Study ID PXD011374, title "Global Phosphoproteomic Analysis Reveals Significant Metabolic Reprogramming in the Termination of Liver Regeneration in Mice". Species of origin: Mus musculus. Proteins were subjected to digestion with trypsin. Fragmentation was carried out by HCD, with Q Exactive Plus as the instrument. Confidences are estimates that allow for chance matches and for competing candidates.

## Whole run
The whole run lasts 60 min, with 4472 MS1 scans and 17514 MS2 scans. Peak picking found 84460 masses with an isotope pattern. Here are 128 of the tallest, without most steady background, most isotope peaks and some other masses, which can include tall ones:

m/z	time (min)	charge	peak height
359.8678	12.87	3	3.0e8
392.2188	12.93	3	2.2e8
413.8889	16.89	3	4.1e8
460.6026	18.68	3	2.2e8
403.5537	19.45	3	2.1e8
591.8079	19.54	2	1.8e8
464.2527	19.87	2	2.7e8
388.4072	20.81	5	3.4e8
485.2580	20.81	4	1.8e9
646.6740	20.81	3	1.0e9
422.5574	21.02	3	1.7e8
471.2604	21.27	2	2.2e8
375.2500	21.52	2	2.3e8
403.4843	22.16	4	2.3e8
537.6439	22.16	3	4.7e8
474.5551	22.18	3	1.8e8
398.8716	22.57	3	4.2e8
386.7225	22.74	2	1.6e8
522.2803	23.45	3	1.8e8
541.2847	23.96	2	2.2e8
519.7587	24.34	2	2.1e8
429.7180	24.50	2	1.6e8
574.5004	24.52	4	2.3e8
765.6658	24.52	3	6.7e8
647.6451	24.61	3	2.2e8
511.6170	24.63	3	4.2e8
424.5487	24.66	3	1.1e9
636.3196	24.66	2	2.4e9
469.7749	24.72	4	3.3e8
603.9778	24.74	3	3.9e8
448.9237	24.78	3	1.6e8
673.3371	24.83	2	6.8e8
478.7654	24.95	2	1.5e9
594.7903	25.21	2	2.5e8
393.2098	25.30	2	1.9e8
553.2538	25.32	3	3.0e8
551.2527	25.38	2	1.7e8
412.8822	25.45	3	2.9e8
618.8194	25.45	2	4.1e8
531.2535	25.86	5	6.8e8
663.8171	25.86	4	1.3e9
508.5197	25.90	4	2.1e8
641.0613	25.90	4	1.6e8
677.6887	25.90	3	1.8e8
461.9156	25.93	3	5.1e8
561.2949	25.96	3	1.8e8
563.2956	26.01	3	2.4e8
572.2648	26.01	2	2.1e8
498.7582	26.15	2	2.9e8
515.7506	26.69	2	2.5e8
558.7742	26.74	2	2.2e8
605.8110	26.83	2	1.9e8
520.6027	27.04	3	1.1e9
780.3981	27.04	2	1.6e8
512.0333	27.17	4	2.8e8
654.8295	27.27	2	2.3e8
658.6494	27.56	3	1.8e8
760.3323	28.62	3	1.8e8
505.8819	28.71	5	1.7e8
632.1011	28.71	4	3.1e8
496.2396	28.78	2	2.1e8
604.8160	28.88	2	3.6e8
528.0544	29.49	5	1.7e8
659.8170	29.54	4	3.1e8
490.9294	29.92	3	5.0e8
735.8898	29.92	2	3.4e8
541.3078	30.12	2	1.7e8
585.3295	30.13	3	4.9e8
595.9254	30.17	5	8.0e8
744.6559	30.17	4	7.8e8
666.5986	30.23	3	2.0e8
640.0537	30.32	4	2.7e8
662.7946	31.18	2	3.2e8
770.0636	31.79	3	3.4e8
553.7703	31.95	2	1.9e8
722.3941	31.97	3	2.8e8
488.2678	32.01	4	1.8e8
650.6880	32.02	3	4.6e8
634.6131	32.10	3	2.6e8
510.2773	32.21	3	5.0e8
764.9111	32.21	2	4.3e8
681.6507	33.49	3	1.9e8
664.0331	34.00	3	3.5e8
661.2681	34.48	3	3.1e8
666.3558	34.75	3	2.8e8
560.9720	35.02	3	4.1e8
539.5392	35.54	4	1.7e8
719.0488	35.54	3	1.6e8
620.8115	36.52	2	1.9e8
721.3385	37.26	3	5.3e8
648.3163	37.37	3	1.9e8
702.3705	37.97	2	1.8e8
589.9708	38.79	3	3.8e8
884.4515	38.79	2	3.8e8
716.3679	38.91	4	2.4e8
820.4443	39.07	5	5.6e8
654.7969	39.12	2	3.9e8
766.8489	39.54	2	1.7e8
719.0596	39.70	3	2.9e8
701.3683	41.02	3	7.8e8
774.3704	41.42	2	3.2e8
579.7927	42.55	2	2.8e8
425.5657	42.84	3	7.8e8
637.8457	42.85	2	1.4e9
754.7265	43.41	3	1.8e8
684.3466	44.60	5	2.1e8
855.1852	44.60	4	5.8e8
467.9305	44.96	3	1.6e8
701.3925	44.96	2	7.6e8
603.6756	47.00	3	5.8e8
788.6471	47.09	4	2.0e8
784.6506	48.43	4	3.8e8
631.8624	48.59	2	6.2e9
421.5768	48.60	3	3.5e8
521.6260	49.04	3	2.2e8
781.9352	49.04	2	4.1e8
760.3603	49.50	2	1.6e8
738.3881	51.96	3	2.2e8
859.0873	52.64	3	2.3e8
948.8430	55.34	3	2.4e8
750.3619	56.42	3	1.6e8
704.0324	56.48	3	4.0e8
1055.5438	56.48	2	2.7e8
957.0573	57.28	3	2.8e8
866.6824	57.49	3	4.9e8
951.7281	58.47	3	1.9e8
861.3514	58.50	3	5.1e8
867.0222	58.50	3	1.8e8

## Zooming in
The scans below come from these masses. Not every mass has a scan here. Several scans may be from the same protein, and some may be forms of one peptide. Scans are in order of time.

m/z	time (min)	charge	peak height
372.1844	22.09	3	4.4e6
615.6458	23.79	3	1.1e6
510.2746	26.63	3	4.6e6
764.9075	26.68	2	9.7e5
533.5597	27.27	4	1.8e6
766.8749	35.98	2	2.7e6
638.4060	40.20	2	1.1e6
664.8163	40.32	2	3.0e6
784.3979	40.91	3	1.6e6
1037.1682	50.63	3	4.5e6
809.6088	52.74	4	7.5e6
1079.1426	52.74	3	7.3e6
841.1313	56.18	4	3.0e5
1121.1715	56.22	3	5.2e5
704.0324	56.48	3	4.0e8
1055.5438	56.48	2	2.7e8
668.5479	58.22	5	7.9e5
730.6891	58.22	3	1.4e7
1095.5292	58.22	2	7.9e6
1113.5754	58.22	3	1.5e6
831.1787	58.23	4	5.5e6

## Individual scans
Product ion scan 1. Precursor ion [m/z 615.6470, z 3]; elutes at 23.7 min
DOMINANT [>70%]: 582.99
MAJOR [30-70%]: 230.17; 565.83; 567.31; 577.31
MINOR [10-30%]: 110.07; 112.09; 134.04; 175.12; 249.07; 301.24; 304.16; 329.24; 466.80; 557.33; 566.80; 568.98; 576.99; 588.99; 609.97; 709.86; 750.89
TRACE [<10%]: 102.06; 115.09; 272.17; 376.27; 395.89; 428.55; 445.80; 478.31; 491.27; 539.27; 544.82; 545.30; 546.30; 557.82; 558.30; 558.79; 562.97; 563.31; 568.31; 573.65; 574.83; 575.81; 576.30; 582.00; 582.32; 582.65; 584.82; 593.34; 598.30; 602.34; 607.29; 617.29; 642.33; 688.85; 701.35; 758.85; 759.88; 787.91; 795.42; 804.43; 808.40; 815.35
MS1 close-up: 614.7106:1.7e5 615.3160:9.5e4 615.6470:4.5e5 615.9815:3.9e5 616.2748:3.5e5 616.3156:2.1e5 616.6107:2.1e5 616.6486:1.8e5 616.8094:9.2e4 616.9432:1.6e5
Interpretation: (tmt)-VPPPRRES(ph)PSEER
ID confidence: uncertain, 55%
Alternatives: n/a
From: Mitotic deacetylase associated SANT domain protein (Mideas, E9Q2I4), if the peptide is right
Annotation:
- y1, 175.12
- y2, 304.16
- y5, 617.29
- y12++, 758.85
- b1, 329.24
- b6++, 466.80
- y7-H3PO4, 815.35
- y12-H3PO4++, 709.86
- b8-H3PO4++, 565.83
- a1, 301.24
- precursor-H3PO4+++, 582.99
- precursor-NH3+++, 609.97
- immonium E, 102.06
- immonium R-NH3, 112.09
- intact tag, 230.17

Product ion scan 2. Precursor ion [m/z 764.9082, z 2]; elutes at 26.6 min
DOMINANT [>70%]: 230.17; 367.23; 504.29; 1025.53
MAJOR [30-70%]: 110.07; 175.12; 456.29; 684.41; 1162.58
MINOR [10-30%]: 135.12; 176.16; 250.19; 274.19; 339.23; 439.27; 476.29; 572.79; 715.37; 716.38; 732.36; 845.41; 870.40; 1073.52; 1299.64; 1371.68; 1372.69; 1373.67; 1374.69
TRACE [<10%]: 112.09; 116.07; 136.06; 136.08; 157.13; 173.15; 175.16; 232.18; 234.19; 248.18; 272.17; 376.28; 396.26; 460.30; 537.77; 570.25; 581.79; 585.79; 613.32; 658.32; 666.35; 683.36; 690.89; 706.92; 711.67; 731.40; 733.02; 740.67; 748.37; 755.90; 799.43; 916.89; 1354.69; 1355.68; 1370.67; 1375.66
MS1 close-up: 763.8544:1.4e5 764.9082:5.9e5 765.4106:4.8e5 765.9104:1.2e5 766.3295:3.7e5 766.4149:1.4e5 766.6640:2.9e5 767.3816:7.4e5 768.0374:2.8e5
Interpretation: (tmt)-HHPEDVEPALR
ID confidence: secure, 99%
Alternatives: n/a
From: Aldo-keto reductase family 1 member A1 (Akr1a1, Q9JII6)
Annotation:
- y1, 175.12
- y4, 456.29
- y6, 684.41
- y7, 799.43
- y9, 1025.53
- y10, 1162.58
- y10++, 581.79
- b1, 367.23
- b2, 504.29
- b5, 845.41
- b7, 1073.52
- b8++, 585.79
- b10, 1354.69
- y4-NH3, 439.27
- y10-H2O++, 572.79
- a1, 339.23
- a2, 476.29
- precursor-H2O++, 755.90
- immonium H, 110.07
- immonium R-NH3, 112.09
- intact tag, 230.17
- b10 13C, 1355.68

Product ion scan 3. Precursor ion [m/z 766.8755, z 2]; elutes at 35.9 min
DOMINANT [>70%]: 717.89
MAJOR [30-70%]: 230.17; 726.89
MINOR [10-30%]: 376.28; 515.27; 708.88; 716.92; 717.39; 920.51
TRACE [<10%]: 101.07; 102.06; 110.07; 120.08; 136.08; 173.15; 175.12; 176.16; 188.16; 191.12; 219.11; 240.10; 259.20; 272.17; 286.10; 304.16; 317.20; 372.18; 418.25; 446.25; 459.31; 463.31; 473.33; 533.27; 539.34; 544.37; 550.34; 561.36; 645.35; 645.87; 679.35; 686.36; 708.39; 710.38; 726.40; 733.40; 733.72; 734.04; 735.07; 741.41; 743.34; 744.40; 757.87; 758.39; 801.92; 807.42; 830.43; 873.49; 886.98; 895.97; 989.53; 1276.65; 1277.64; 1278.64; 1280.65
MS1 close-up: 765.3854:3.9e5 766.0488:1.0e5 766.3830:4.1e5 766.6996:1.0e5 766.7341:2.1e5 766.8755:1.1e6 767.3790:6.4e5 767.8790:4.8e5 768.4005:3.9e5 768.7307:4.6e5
Interpretation: (tmt)-SES(ph)PLC(cam)SSK(tmt)
ID confidence: secure, 99%
Alternatives: n/a
From: RNA polymerase II elongation factor ELL2 (Ell2, Q3UKU1)
Annotation:
- y1, 376.28
- y2, 463.31
- y3, 550.34
- y4, 710.38
- y6, 920.51
- b1, 317.20
- b2, 446.25
- y7-H3PO4, 989.53
- b3-H3PO4, 515.27
- a2, 418.25
- precursor-H3PO4++, 717.89
- precursor-H2O++, 757.87
- immonium E, 102.06
- intact tag, 230.17

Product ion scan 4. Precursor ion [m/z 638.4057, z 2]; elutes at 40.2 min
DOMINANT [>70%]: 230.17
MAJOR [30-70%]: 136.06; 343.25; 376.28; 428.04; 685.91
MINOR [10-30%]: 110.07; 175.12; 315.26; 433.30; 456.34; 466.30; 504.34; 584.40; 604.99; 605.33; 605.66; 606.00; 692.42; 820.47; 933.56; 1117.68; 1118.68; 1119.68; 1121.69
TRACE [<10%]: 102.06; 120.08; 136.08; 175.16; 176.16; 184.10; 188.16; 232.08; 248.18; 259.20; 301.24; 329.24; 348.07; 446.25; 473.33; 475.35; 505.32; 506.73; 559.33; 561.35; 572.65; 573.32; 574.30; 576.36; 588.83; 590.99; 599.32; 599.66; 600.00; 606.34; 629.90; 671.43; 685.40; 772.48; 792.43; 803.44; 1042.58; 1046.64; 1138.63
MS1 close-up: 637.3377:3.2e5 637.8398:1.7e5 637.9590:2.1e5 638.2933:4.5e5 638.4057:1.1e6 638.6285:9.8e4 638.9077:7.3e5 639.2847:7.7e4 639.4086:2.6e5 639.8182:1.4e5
Interpretation: (tmt)-ILQSTAGK(tmt)
ID confidence: secure, 99%
Alternatives: n/a
From: Maleylacetoacetate isomerase (Gstz1, Q9WVL0)
Annotation:
- y1, 376.28
- y2, 433.30
- y3, 504.34
- y5, 692.42
- y6, 820.47
- y7, 933.56
- b1, 343.25
- b2, 456.34
- b3, 584.40
- b4, 671.43
- b5, 772.48
- y6-NH3, 803.44
- a1, 315.26
- precursor-NH3++, 629.90
- intact tag, 230.17

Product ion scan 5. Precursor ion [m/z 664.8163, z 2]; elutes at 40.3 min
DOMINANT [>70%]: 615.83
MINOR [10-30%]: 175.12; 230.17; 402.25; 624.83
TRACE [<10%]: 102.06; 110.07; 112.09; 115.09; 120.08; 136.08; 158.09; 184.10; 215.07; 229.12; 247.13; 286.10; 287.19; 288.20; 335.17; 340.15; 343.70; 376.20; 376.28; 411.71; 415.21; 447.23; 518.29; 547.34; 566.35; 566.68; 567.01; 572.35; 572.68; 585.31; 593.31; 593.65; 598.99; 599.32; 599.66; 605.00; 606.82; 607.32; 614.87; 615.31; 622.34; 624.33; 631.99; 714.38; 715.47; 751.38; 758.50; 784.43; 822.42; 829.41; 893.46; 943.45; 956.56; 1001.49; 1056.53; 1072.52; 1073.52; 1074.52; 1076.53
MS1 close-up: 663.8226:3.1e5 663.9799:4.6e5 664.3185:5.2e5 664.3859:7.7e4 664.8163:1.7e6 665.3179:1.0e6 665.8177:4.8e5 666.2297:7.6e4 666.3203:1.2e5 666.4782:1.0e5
Interpretation: (tmt)-GC(cam)VS(ph)VDNLR
ID confidence: secure, 99%
Alternatives: n/a
From: NUAK family SNF1-like kinase 2 (Nuak2, Q8BZN4)
Annotation:
- y1, 175.12
- y2, 288.20
- y3, 402.25
- b1, 287.19
- b2, 447.23
- y1-NH3, 158.09
- y5-NH3, 599.32
- y7-H3PO4, 784.43
- b4-H3PO4, 615.31
- b5-H3PO4, 714.38
- b6-H3PO4, 829.41
- b7-H3PO4, 943.45
- b8-H3PO4, 1056.53
- a3, 518.29
- precursor-H3PO4++, 615.83
- immonium R-NH3, 112.09
- intact tag, 230.17

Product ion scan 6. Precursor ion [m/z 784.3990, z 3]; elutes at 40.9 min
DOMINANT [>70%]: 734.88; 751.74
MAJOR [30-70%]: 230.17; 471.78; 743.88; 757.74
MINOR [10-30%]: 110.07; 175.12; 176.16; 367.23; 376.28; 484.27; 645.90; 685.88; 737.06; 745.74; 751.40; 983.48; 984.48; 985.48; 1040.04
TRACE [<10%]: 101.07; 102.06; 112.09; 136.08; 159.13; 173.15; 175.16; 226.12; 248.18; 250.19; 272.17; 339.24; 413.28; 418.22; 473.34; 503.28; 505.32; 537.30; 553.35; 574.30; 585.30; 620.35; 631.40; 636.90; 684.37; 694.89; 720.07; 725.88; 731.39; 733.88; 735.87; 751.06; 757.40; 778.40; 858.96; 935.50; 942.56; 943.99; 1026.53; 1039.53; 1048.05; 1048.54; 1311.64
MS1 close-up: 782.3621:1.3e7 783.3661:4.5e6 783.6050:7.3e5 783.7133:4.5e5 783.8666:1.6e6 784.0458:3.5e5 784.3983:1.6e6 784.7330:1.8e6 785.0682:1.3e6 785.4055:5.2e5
Interpretation: (tmt)-HTS(ph)FPSLSQDK(tmt)PSPER
ID confidence: favoured, 65%
Alternatives: (tmt)-HT(ph)SFPSLSQDK(tmt)PSPER (outside chance, 20%); (tmt)-HTSFPS(ph)LSQDK(tmt)PSPER (outside chance, 5%)
Too few site-determining ions to place the modification firmly.
From: Mitochondrial fission regulator 1 (Mtfr1, Q99MB2)
Annotation for the first candidate:
- y1, 175.12
- y5, 585.30
- y6, 942.56
- y6++, 471.78
- y13++, 858.96
- b1, 367.23
- y15-H3PO4++, 943.99
- b3-H3PO4, 537.30
- b4-H3PO4, 684.37
- a1, 339.24
- precursor-H3PO4+++, 751.74
- precursor-H2O+++, 778.40
- immonium Q, 101.07
- immonium E, 102.06
- immonium H, 110.07
- immonium R-NH3, 112.09
- intact tag, 230.17

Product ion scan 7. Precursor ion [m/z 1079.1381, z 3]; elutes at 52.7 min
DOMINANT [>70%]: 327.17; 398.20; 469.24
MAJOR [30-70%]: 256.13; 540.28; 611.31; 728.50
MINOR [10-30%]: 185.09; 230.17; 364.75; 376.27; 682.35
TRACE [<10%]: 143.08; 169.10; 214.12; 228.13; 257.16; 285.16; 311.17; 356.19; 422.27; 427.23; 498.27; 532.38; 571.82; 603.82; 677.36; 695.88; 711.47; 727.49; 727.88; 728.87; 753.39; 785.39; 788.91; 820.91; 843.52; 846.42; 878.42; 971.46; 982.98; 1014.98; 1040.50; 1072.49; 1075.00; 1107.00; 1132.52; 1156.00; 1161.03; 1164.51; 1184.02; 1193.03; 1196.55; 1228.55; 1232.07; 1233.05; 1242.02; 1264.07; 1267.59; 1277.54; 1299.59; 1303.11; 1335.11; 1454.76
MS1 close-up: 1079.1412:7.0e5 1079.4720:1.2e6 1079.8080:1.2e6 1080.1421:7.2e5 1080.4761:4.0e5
Interpretation: (ac)-AAAAAAAAAAGDS(ph)DSWDADTFSM(ox)EDPVRK(tmt)
ID confidence: secure, 99%
Alternatives: n/a
From: Eukaryotic translation initiation factor 3 subunit J-B (Eif3j2, Q66JS6) (or a close relative)
Annotation:
- y1, 376.27
- y2, 532.38
- y4, 728.50
- y4++, 364.75
- y5, 843.52
- y5++, 422.27
- y8++, 603.82
- y9++, 677.36
- y10, 1454.76
- y10++, 727.88
- y11++, 785.39
- y12++, 820.91
- y13++, 878.42
- y14++, 971.46
- y15++, 1014.98
- y16++, 1072.49
- y17++, 1156.00
- y19++, 1242.02
- y20++, 1277.54
- b2, 185.09
- b3, 256.13
- b4, 327.17
- b5, 398.20
- b6, 469.24
- b7, 540.28
- b8, 611.31
- b9, 682.35
- b10, 753.39
- y4-NH3, 711.47
- y8-CH4SO++, 571.82
- y10-CH4SO++, 695.88
- y12-CH4SO++, 788.91
- y13-CH4SO++, 846.42
- y15-CH4SO++, 982.98
- y16-CH4SO++, 1040.50
- y17-H3PO4++, 1107.00
- y18-H3PO4++, 1164.51
- y19-H3PO4++, 1193.03
- y20-H3PO4++, 1228.55
- y21-H3PO4++, 1264.07
- y22-H3PO4++, 1299.59
- y23-H3PO4++, 1335.11
- a3, 228.13
- internal AA, 143.08
- internal AAA, 214.12
- internal AAAA, 285.16
- intact tag, 230.17

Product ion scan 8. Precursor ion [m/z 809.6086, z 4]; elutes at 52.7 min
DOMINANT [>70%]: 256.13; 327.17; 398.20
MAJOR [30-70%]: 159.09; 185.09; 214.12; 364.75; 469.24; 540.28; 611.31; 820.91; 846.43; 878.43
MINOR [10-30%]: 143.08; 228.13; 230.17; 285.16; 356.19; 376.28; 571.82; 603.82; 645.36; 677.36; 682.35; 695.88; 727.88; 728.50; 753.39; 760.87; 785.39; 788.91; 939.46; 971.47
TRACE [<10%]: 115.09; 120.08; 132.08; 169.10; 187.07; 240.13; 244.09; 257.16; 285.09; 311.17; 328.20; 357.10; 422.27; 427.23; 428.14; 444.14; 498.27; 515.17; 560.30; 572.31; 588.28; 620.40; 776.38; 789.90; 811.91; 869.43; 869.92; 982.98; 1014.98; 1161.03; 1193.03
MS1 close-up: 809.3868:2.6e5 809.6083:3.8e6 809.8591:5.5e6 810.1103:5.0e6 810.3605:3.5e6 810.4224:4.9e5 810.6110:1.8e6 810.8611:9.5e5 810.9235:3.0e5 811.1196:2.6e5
Same neutral mass as scan 7, in a different charge state and at about the same time. Recurring here: scan 7's y8++, y9++, y10++, y11++, y12++, y13++, y14++ and y15++.
Interpretation: (ac)-AAAAAAAAAAGDS(ph)DSWDADTFSM(ox)EDPVRK(tmt)
ID confidence: probable, 95%
Alternatives: (ac)-AAAAAAAAAAGDSDS(ph)WDADTFSM(ox)EDPVRK(tmt) (outside chance, 5%)
Too few site-determining ions to place the modification firmly.
From: Eukaryotic translation initiation factor 3 subunit J-B (Eif3j2, Q66JS6) (or a close relative)
Annotation for the first candidate:
- y1, 376.28
- y4, 728.50
- y4++, 364.75
- y5++, 422.27
- y7++, 560.30
- y8++, 603.82
- y9++, 677.36
- y10++, 727.88
- y11++, 785.39
- y12++, 820.91
- y13++, 878.43
- y14++, 971.47
- y15++, 1014.98
- b2, 185.09
- b3, 256.13
- b4, 327.17
- b5, 398.20
- b6, 469.24
- b7, 540.28
- b8, 611.31
- b9, 682.35
- b10, 753.39
- y8-CH4SO++, 571.82
- y9-CH4SO++, 645.36
- y10-CH4SO++, 695.88
- y11-H2O++, 776.38
- y12-CH4SO++, 788.91
- y12-H2O++, 811.91
- y13-CH4SO++, 846.43
- y13-NH3++, 869.92
- y14-CH4SO++, 939.46
- y15-CH4SO++, 982.98
- y19-H3PO4++, 1193.03
- a3, 228.13
- internal AA-CO, 115.09
- internal AA, 143.08
- internal DA, 187.07
- internal AAA, 214.12
- internal AGD, 244.09
- internal AAAA, 285.16
- immonium F, 120.08
- immonium W, 159.09
- intact tag, 230.17

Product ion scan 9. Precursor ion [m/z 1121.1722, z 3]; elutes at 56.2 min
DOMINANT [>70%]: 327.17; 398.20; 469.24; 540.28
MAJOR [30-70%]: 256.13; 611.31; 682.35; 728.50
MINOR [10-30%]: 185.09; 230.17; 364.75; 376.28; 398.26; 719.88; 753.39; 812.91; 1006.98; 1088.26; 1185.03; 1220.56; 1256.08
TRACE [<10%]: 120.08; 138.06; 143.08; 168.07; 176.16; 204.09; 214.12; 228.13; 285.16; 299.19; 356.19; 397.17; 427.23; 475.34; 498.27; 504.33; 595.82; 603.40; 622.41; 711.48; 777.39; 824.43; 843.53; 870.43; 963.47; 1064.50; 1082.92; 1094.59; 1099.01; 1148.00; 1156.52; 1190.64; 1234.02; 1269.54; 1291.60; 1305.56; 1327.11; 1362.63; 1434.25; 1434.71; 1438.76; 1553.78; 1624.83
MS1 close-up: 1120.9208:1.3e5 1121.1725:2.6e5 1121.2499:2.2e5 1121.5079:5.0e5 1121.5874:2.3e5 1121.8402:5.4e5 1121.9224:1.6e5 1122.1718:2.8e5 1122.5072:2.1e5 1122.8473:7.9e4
Compared with scan 8, this peptide measures about 126.09 Da heavier. The peaks in common include that scan's b6, b7, b8, b9, b10, y1, y4 and y4++.
Interpretation: (ac)-AAAAAAAAAAAAGDS(ph)DSWDADTFSMEDPVRK(tmt)
ID confidence: secure, 98%
Alternatives: n/a
From: Eukaryotic translation initiation factor 3 subunit J-B (Eif3j2, Q66JS6)
Annotation:
- y1, 376.28
- y4, 728.50
- y4++, 364.75
- y5, 843.53
- y8, 1190.64
- y8++, 595.82
- y10, 1438.76
- y10++, 719.88
- y11, 1553.78
- y11++, 777.39
- y12, 1624.83
- y12++, 812.91
- y13++, 870.43
- y14++, 963.47
- y15++, 1006.98
- y16++, 1064.50
- y17++, 1148.00
- y19++, 1234.02
- y20++, 1269.54
- b2, 185.09
- b3, 256.13
- b4, 327.17
- b5, 398.20
- b6, 469.24
- b7, 540.28
- b8, 611.31
- b9, 682.35
- b10, 753.39
- b11, 824.43
- y17-H3PO4++, 1099.01
- y18-H3PO4++, 1156.52
- y19-H3PO4++, 1185.03
- y20-H3PO4++, 1220.56
- y21-H3PO4++, 1256.08
- y22-H3PO4++, 1291.60
- y23-H3PO4++, 1327.11
- y24-H3PO4++, 1362.63
- a3, 228.13
- internal AA, 143.08
- internal AAA, 214.12
- internal AAAA, 285.16
- immonium F, 120.08
- intact tag, 230.17

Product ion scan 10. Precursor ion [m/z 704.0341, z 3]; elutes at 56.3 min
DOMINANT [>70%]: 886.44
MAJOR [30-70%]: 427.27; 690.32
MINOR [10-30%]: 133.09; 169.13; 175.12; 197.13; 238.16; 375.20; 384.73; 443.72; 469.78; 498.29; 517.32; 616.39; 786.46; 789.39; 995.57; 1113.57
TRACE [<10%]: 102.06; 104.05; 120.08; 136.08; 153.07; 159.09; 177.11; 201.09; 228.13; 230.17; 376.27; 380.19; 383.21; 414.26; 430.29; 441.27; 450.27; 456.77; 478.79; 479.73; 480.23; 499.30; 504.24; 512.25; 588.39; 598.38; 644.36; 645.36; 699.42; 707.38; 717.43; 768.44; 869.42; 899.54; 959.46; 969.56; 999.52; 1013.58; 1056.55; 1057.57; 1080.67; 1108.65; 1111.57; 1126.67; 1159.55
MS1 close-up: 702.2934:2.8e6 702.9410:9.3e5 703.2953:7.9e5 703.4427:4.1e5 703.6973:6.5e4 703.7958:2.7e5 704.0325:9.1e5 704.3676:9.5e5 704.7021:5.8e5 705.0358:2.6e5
Interpretation: (tmt)-SLSVTS(ph)LGGLPVWEAER
ID confidence: secure, 98%
Alternatives: n/a
From: Glycogen [starch] synthase, liver (Gys2, Q8VCB3)
Annotation:
- y1, 175.12
- y3, 375.20
- y4, 504.24
- y5, 690.32
- y6, 789.39
- y7, 886.44
- y7++, 443.72
- y8, 999.52
- y9, 1056.55
- y10, 1113.57
- b2, 430.29
- b3, 517.32
- b4, 616.39
- b5, 717.43
- b9, 1111.57
- y7-NH3, 869.42
- b3-H2O, 499.30
- b4-H2O, 598.38
- b5-H2O, 699.42
- b6-H3PO4, 786.46
- b7-H3PO4, 899.54
- b9-H3PO4, 1013.58
- b10-H3PO4, 1126.67
- a4, 588.39
- internal PV-CO, 169.13
- internal PV, 197.13
- internal EA, 201.09
- internal LGG, 228.13
- internal PVW, 383.21
- internal PVWE, 512.25
- immonium E, 102.06
- immonium W, 159.09
- intact tag, 230.17

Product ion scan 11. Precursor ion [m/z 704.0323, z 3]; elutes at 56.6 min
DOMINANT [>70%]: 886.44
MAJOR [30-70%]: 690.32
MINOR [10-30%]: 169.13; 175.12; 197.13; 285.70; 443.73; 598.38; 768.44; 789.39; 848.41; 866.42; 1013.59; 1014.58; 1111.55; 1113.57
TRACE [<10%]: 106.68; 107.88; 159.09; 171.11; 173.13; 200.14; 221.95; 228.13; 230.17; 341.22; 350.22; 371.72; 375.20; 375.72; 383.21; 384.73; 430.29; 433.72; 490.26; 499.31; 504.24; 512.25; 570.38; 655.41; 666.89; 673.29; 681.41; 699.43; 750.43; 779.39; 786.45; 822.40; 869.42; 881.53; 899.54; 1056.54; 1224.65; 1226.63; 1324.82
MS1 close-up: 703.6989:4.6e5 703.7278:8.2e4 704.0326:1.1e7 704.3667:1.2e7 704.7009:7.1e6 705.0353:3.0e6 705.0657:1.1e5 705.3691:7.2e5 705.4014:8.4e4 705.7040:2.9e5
Same precursor as scan 10 and at about the same time. A modification may sit on another residue here, which would move the fragments between the two sites. Shared peaks include scan 10's y1, y3, y4, y5, y6, y7, y7++ and y10.
Interpretation: (tmt)-SLS(ph)VTSLGGLPVWEAER
ID confidence: probable, 95%
Alternatives: n/a
From: Glycogen [starch] synthase, liver (Gys2, Q8VCB3)
Annotation:
- y1, 175.12
- y3, 375.20
- y4, 504.24
- y5, 690.32
- y6, 789.39
- y7, 886.44
- y7++, 443.73
- y10, 1113.57
- b2, 430.29
- b10, 1224.65
- y5-NH3, 673.29
- y7-NH3, 869.42
- b3-H3PO4, 499.31
- b4-H3PO4, 598.38
- b5-H3PO4, 699.43
- b5-H2O, 779.39
- b6-H3PO4, 786.45
- b6-H2O, 866.42
- b7-H3PO4, 899.54
- b9-H3PO4, 1013.59
- internal PV-CO, 169.13
- internal LG, 171.11
- internal PV, 197.13
- internal LGG, 228.13
- internal PVW, 383.21
- internal PVWE, 512.25
- immonium W, 159.09
- intact tag, 230.17

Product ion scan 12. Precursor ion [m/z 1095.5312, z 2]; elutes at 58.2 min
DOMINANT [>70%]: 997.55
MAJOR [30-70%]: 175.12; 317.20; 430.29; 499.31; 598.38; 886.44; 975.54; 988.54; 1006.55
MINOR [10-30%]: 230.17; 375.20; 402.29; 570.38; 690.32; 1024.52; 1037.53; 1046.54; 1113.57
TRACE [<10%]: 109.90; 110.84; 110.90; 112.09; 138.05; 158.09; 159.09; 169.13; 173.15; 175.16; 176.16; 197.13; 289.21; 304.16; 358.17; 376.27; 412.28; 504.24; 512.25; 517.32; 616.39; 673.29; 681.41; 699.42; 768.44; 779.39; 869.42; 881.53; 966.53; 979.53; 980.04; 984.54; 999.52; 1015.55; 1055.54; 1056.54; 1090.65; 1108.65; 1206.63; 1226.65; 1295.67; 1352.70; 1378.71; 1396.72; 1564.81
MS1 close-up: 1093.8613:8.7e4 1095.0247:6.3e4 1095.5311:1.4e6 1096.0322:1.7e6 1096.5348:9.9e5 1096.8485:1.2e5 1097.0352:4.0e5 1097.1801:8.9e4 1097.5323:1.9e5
Against scan 10, this peptide measures about 79.97 Da heavier. Shared peaks include scan 10's y1, y3, y4, y5, y7, y8, y9 and y10.
Interpretation: (tmt)-SLS(ph)VTS(ph)LGGLPVWEAER
ID confidence: favoured, 80%
Alternatives: (tmt)-SLSVT(ph)S(ph)LGGLPVWEAER (outside chance, 20%)
Too few site-determining ions to place the modification firmly.
From: Glycogen [starch] synthase, liver (Gys2, Q8VCB3)
Annotation for the first candidate:
- y1, 175.12
- y2, 304.16
- y3, 375.20
- y4, 504.24
- y5, 690.32
- y7, 886.44
- y8, 999.52
- y9, 1056.54
- y10, 1113.57
- y11, 1226.65
- b1, 317.20
- b2, 430.29
- y1-NH3, 158.09
- y3-NH3, 358.17
- y5-NH3, 673.29
- y7-NH3, 869.42
- y12-H3PO4, 1295.67
- y13-H3PO4, 1396.72
- b2-H2O, 412.28
- b3-H3PO4, 499.31
- b4-H3PO4, 598.38
- b5-H3PO4, 699.42
- b5-H2O, 779.39
- b10-H3PO4, 1206.63
- a1, 289.21
- a2, 402.29
- precursor-H3PO4++, 1046.54
- internal PV-CO, 169.13
- internal PV, 197.13
- internal PVWE, 512.25
- immonium R-NH3, 112.09
- immonium W, 159.09
- intact tag, 230.17

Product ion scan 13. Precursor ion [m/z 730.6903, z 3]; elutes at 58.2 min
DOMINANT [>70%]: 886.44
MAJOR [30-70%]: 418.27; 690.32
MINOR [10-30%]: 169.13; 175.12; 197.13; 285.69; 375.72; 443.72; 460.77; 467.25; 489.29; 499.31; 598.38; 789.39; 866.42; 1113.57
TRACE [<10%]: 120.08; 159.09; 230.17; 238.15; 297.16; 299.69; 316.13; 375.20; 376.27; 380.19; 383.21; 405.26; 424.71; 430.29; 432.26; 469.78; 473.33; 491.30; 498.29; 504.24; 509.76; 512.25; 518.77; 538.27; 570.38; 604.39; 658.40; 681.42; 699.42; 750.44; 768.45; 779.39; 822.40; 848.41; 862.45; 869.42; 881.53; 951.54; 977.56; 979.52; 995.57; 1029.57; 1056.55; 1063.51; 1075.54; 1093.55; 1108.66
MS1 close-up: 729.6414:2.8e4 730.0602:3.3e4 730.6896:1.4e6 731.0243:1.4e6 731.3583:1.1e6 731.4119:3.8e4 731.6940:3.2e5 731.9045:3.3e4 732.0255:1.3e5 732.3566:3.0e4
Against scan 10, this peptide measures about 79.97 Da heavier. Recurring here: scan 10's y3, y4, y5, y6, y7, y7++, y9 and y10.
Interpretation: (tmt)-SLS(ph)VTS(ph)LGGLPVWEAER
ID confidence: probable, 85%
Alternatives: (tmt)-SLS(ph)VT(ph)SLGGLPVWEAER (outside chance, 10%)
Too few site-determining ions to place the modification firmly.
From: Glycogen [starch] synthase, liver (Gys2, Q8VCB3)
Annotation for the first candidate:
- y1, 175.12
- y3, 375.20
- y4, 504.24
- y5, 690.32
- y6, 789.39
- y7, 886.44
- y7++, 443.72
- y9, 1056.55
- y10, 1113.57
- b2, 430.29
- y7-NH3, 869.42
- b3-H3PO4, 499.31
- b4-H3PO4, 598.38
- b5-H3PO4, 699.42
- b5-H2O, 779.39
- b6-H3PO4, 866.42
- b9-H3PO4, 1093.55
- internal PV-CO, 169.13
- internal PV, 197.13
- internal WE, 316.13
- internal PVW, 383.21
- internal PVWE, 512.25
- immonium W, 159.09
- intact tag, 230.17

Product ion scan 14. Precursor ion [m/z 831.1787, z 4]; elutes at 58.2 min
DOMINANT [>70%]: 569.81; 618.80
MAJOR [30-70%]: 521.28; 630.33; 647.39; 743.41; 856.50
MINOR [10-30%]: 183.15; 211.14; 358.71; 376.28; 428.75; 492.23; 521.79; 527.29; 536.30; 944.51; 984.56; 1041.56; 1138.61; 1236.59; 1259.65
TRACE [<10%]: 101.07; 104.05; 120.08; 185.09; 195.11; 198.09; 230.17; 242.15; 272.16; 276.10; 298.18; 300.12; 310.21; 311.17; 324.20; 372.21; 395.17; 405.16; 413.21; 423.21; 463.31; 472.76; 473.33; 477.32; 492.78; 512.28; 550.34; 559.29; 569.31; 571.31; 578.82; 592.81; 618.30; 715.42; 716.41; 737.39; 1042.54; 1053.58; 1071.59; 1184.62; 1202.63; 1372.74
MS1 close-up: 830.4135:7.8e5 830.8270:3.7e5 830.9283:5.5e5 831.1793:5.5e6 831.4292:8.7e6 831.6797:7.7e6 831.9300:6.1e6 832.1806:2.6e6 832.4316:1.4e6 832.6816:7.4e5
Interpretation: (tmt)-EAEALLQSMGLTTDSPIVPPPMS(ph)PSSK(tmt)
ID confidence: secure, 99%
Alternatives: n/a
From: Cytoplasmic dynein 1 intermediate chain 2 (Dync1i2, O88487)
Annotation:
- y1, 376.28
- y2, 463.31
- y3, 550.34
- y4, 647.39
- y4++, 324.20
- y9, 1236.59
- y9++, 618.80
- b3, 559.29
- b4, 630.33
- b5, 743.41
- b6, 856.50
- b7, 984.56
- b8, 1071.59
- b9, 1202.63
- b10, 1259.65
- b11, 1372.74
- y5-H3PO4, 716.41
- y5-H3PO4++, 358.71
- y7-H3PO4, 944.51
- y7-H3PO4++, 472.76
- y8-H3PO4, 1041.56
- y8-H3PO4++, 521.28
- y9-H3PO4, 1138.61
- y9-H3PO4++, 569.81
- b8-H2O, 1053.58
- b9-H2O, 1184.62
- a5, 715.42
- internal PI-CO, 183.15
- internal SP, 185.09
- internal PP, 195.11
- internal PI, 211.14
- internal LQ, 242.15
- internal GLT, 272.16
- internal SMG, 276.10
- internal SPI, 298.18
- internal DSP, 300.12
- internal PIV, 310.21
- internal TTDS, 405.16
- internal DSPI, 413.21
- internal PPPM, 423.21
- immonium Q, 101.07
- immonium M, 104.05
- intact tag, 230.17

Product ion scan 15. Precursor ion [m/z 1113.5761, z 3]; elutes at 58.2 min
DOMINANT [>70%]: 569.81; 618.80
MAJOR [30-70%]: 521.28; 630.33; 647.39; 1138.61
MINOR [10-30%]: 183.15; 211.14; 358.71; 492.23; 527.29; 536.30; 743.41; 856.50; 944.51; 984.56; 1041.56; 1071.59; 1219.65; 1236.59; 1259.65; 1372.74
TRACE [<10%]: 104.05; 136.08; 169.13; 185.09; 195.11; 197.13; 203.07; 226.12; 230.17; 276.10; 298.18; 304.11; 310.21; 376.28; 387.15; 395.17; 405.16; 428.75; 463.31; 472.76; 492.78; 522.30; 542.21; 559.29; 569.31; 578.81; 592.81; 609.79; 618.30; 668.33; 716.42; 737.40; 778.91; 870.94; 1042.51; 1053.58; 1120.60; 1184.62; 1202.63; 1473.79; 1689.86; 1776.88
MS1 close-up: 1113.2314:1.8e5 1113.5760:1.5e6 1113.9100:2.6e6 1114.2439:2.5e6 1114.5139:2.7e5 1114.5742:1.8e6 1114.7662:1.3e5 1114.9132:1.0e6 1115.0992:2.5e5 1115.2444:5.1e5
Interpretation: (tmt)-EAEALLQSMGLTTDSP(ox)IVPPPMS(ph)PSSK(tmt) picked at isotope +1
ID confidence: secure, 99%
Alternatives: n/a
From: Cytoplasmic dynein 1 intermediate chain 2 (Dync1i2, O88487)
Annotation:
- y1, 376.28
- y2, 463.31
- y4, 647.39
- y9, 1236.59
- y9++, 618.80
- y10++, 668.33
- b3, 559.29
- b4, 630.33
- b5, 743.41
- b6, 856.50
- b7, 984.56
- b8, 1071.59
- b9, 1202.63
- b10, 1259.65
- b11, 1372.74
- b12, 1473.79
- b14, 1689.86
- b15, 1776.88
- y5-H3PO4, 716.42
- y5-H3PO4++, 358.71
- y7-H3PO4, 944.51
- y7-H3PO4++, 472.76
- y8-H3PO4, 1041.56
- y8-H3PO4++, 521.28
- y9-H3PO4, 1138.61
- y9-H3PO4++, 569.81
- y9-H2O++, 609.79
- b8-H2O, 1053.58
- b9-H2O, 1184.62
- internal VP-CO, 169.13
- internal PS, 185.09
- internal PP, 195.11
- internal VP, 197.13
- internal DS, 203.07
- internal SMG, 276.10
- internal TDS, 304.11
- internal IVP, 310.21
- internal TTDS, 405.16
- immonium M, 104.05
- intact tag, 230.17

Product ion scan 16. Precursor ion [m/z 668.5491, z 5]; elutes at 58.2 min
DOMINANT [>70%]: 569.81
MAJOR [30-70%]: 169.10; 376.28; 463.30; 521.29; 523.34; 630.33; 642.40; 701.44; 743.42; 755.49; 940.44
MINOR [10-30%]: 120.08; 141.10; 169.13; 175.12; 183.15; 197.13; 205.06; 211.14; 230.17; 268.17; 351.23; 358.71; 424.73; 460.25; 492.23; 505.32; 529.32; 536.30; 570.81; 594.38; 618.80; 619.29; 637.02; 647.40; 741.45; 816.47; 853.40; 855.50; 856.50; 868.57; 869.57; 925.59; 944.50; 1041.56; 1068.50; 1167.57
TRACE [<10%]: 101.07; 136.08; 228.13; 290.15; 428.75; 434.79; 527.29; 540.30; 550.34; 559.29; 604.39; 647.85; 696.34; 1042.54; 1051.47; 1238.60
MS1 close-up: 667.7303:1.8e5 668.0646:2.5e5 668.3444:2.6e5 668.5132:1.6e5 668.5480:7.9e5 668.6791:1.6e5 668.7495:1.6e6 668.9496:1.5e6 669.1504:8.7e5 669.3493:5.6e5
Interpretation: (tmt)-EAEALLQSMGLTTDSPIVPPPM(ox)S(ph)PSSK(tmt) picked at isotope +1
ID confidence: uncertain, 45%
Alternatives: (tmt)-EAEALLQSM(ox)GLT(ph)TDSPIVPPPMSPSSK(tmt) picked at isotope +1 (outside chance, 20%); (tmt)-EAEALLQSMGLTTDS(ph)PIVPPPM(ox)SPSSK(tmt) picked at isotope +1 (outside chance, 10%); (tmt)-EAEALLQS(ph)MGLTTDSPIVPPPM(ox)SPSSK(tmt) picked at isotope +1 (outside chance, 10%)
Too few site-determining ions to place the modification firmly.
From: Cytoplasmic dynein 1 intermediate chain 2 (Dync1i2, O88487)
Annotation for the first candidate:
- y1, 376.28
- y2, 463.30
- y3, 550.34
- b3, 559.29
- b4, 630.33
- b5, 743.42
- b6, 856.50
- y5-H3PO4++, 358.71
- immonium Q, 101.07
- intact tag, 230.17

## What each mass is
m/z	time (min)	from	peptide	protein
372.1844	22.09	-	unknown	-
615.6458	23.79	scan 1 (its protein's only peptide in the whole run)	(tmt)-VPPPRRES(ph)PSEER (uncertain)	Mideas, if the peptide is right (rests on one peptide)
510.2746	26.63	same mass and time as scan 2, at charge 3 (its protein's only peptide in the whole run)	(tmt)-HHPEDVEPALR	Akr1a1 (rests on one peptide)
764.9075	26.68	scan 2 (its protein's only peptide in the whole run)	(tmt)-HHPEDVEPALR	Akr1a1 (rests on one peptide)
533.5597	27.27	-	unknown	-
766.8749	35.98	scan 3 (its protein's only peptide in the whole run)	(tmt)-SES(ph)PLC(cam)SSK(tmt)	Ell2 (rests on one peptide)
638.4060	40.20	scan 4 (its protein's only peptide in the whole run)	(tmt)-ILQSTAGK(tmt)	Gstz1 (rests on one peptide)
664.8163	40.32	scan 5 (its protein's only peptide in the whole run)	(tmt)-GC(cam)VS(ph)VDNLR	Nuak2 (rests on one peptide)
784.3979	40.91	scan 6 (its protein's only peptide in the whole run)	(tmt)-HTS(ph)FPSLSQDK(tmt)PSPER (site uncertain)	Mtfr1 (rests on one peptide)
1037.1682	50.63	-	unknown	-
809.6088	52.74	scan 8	(ac)-AAAAAAAAAAGDS(ph)DSWDADTFSM(ox)EDPVRK(tmt) (site uncertain)	Eif3j2 (or a close relative)
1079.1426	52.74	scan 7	(ac)-AAAAAAAAAAGDS(ph)DSWDADTFSM(ox)EDPVRK(tmt)	Eif3j2 (or a close relative)
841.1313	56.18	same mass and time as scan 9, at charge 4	(ac)-AAAAAAAAAAAAGDS(ph)DSWDADTFSMEDPVRK(tmt)	Eif3j2
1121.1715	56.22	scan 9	(ac)-AAAAAAAAAAAAGDS(ph)DSWDADTFSMEDPVRK(tmt)	Eif3j2
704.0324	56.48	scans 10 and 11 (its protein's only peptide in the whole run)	(tmt)-SLSVTS(ph)LGGLPVWEAER	Gys2 (rests on one peptide)
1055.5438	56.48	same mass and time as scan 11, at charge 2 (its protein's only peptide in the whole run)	(tmt)-SLS(ph)VTSLGGLPVWEAER	Gys2 (rests on one peptide)
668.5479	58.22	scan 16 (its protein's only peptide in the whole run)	(tmt)-EAEALLQSMGLTTDSPIVPPPM(ox)S(ph)PSSK(tmt) picked at isotope +1 (site uncertain)	Dync1i2 (rests on one peptide)
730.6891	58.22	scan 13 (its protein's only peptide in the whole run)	(tmt)-SLS(ph)VTS(ph)LGGLPVWEAER (site uncertain)	Gys2 (rests on one peptide)
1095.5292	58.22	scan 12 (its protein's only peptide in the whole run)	(tmt)-SLS(ph)VTS(ph)LGGLPVWEAER (site uncertain)	Gys2 (rests on one peptide)
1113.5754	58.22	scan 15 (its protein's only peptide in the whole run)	(tmt)-EAEALLQSMGLTTDSP(ox)IVPPPMS(ph)PSSK(tmt) picked at isotope +1	Dync1i2 (rests on one peptide)
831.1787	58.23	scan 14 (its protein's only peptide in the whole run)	(tmt)-EAEALLQSMGLTTDSPIVPPPMS(ph)PSSK(tmt)	Dync1i2 (rests on one peptide)

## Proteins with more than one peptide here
- Scans 7, 8 and 9: 2 peptides of Eukaryotic translation initiation factor 3 subunit J-B (Eif3j2, Q66JS6). These scans cover residues 2-32 of its 263 residues. 1 of the peptides could also come from a close relative.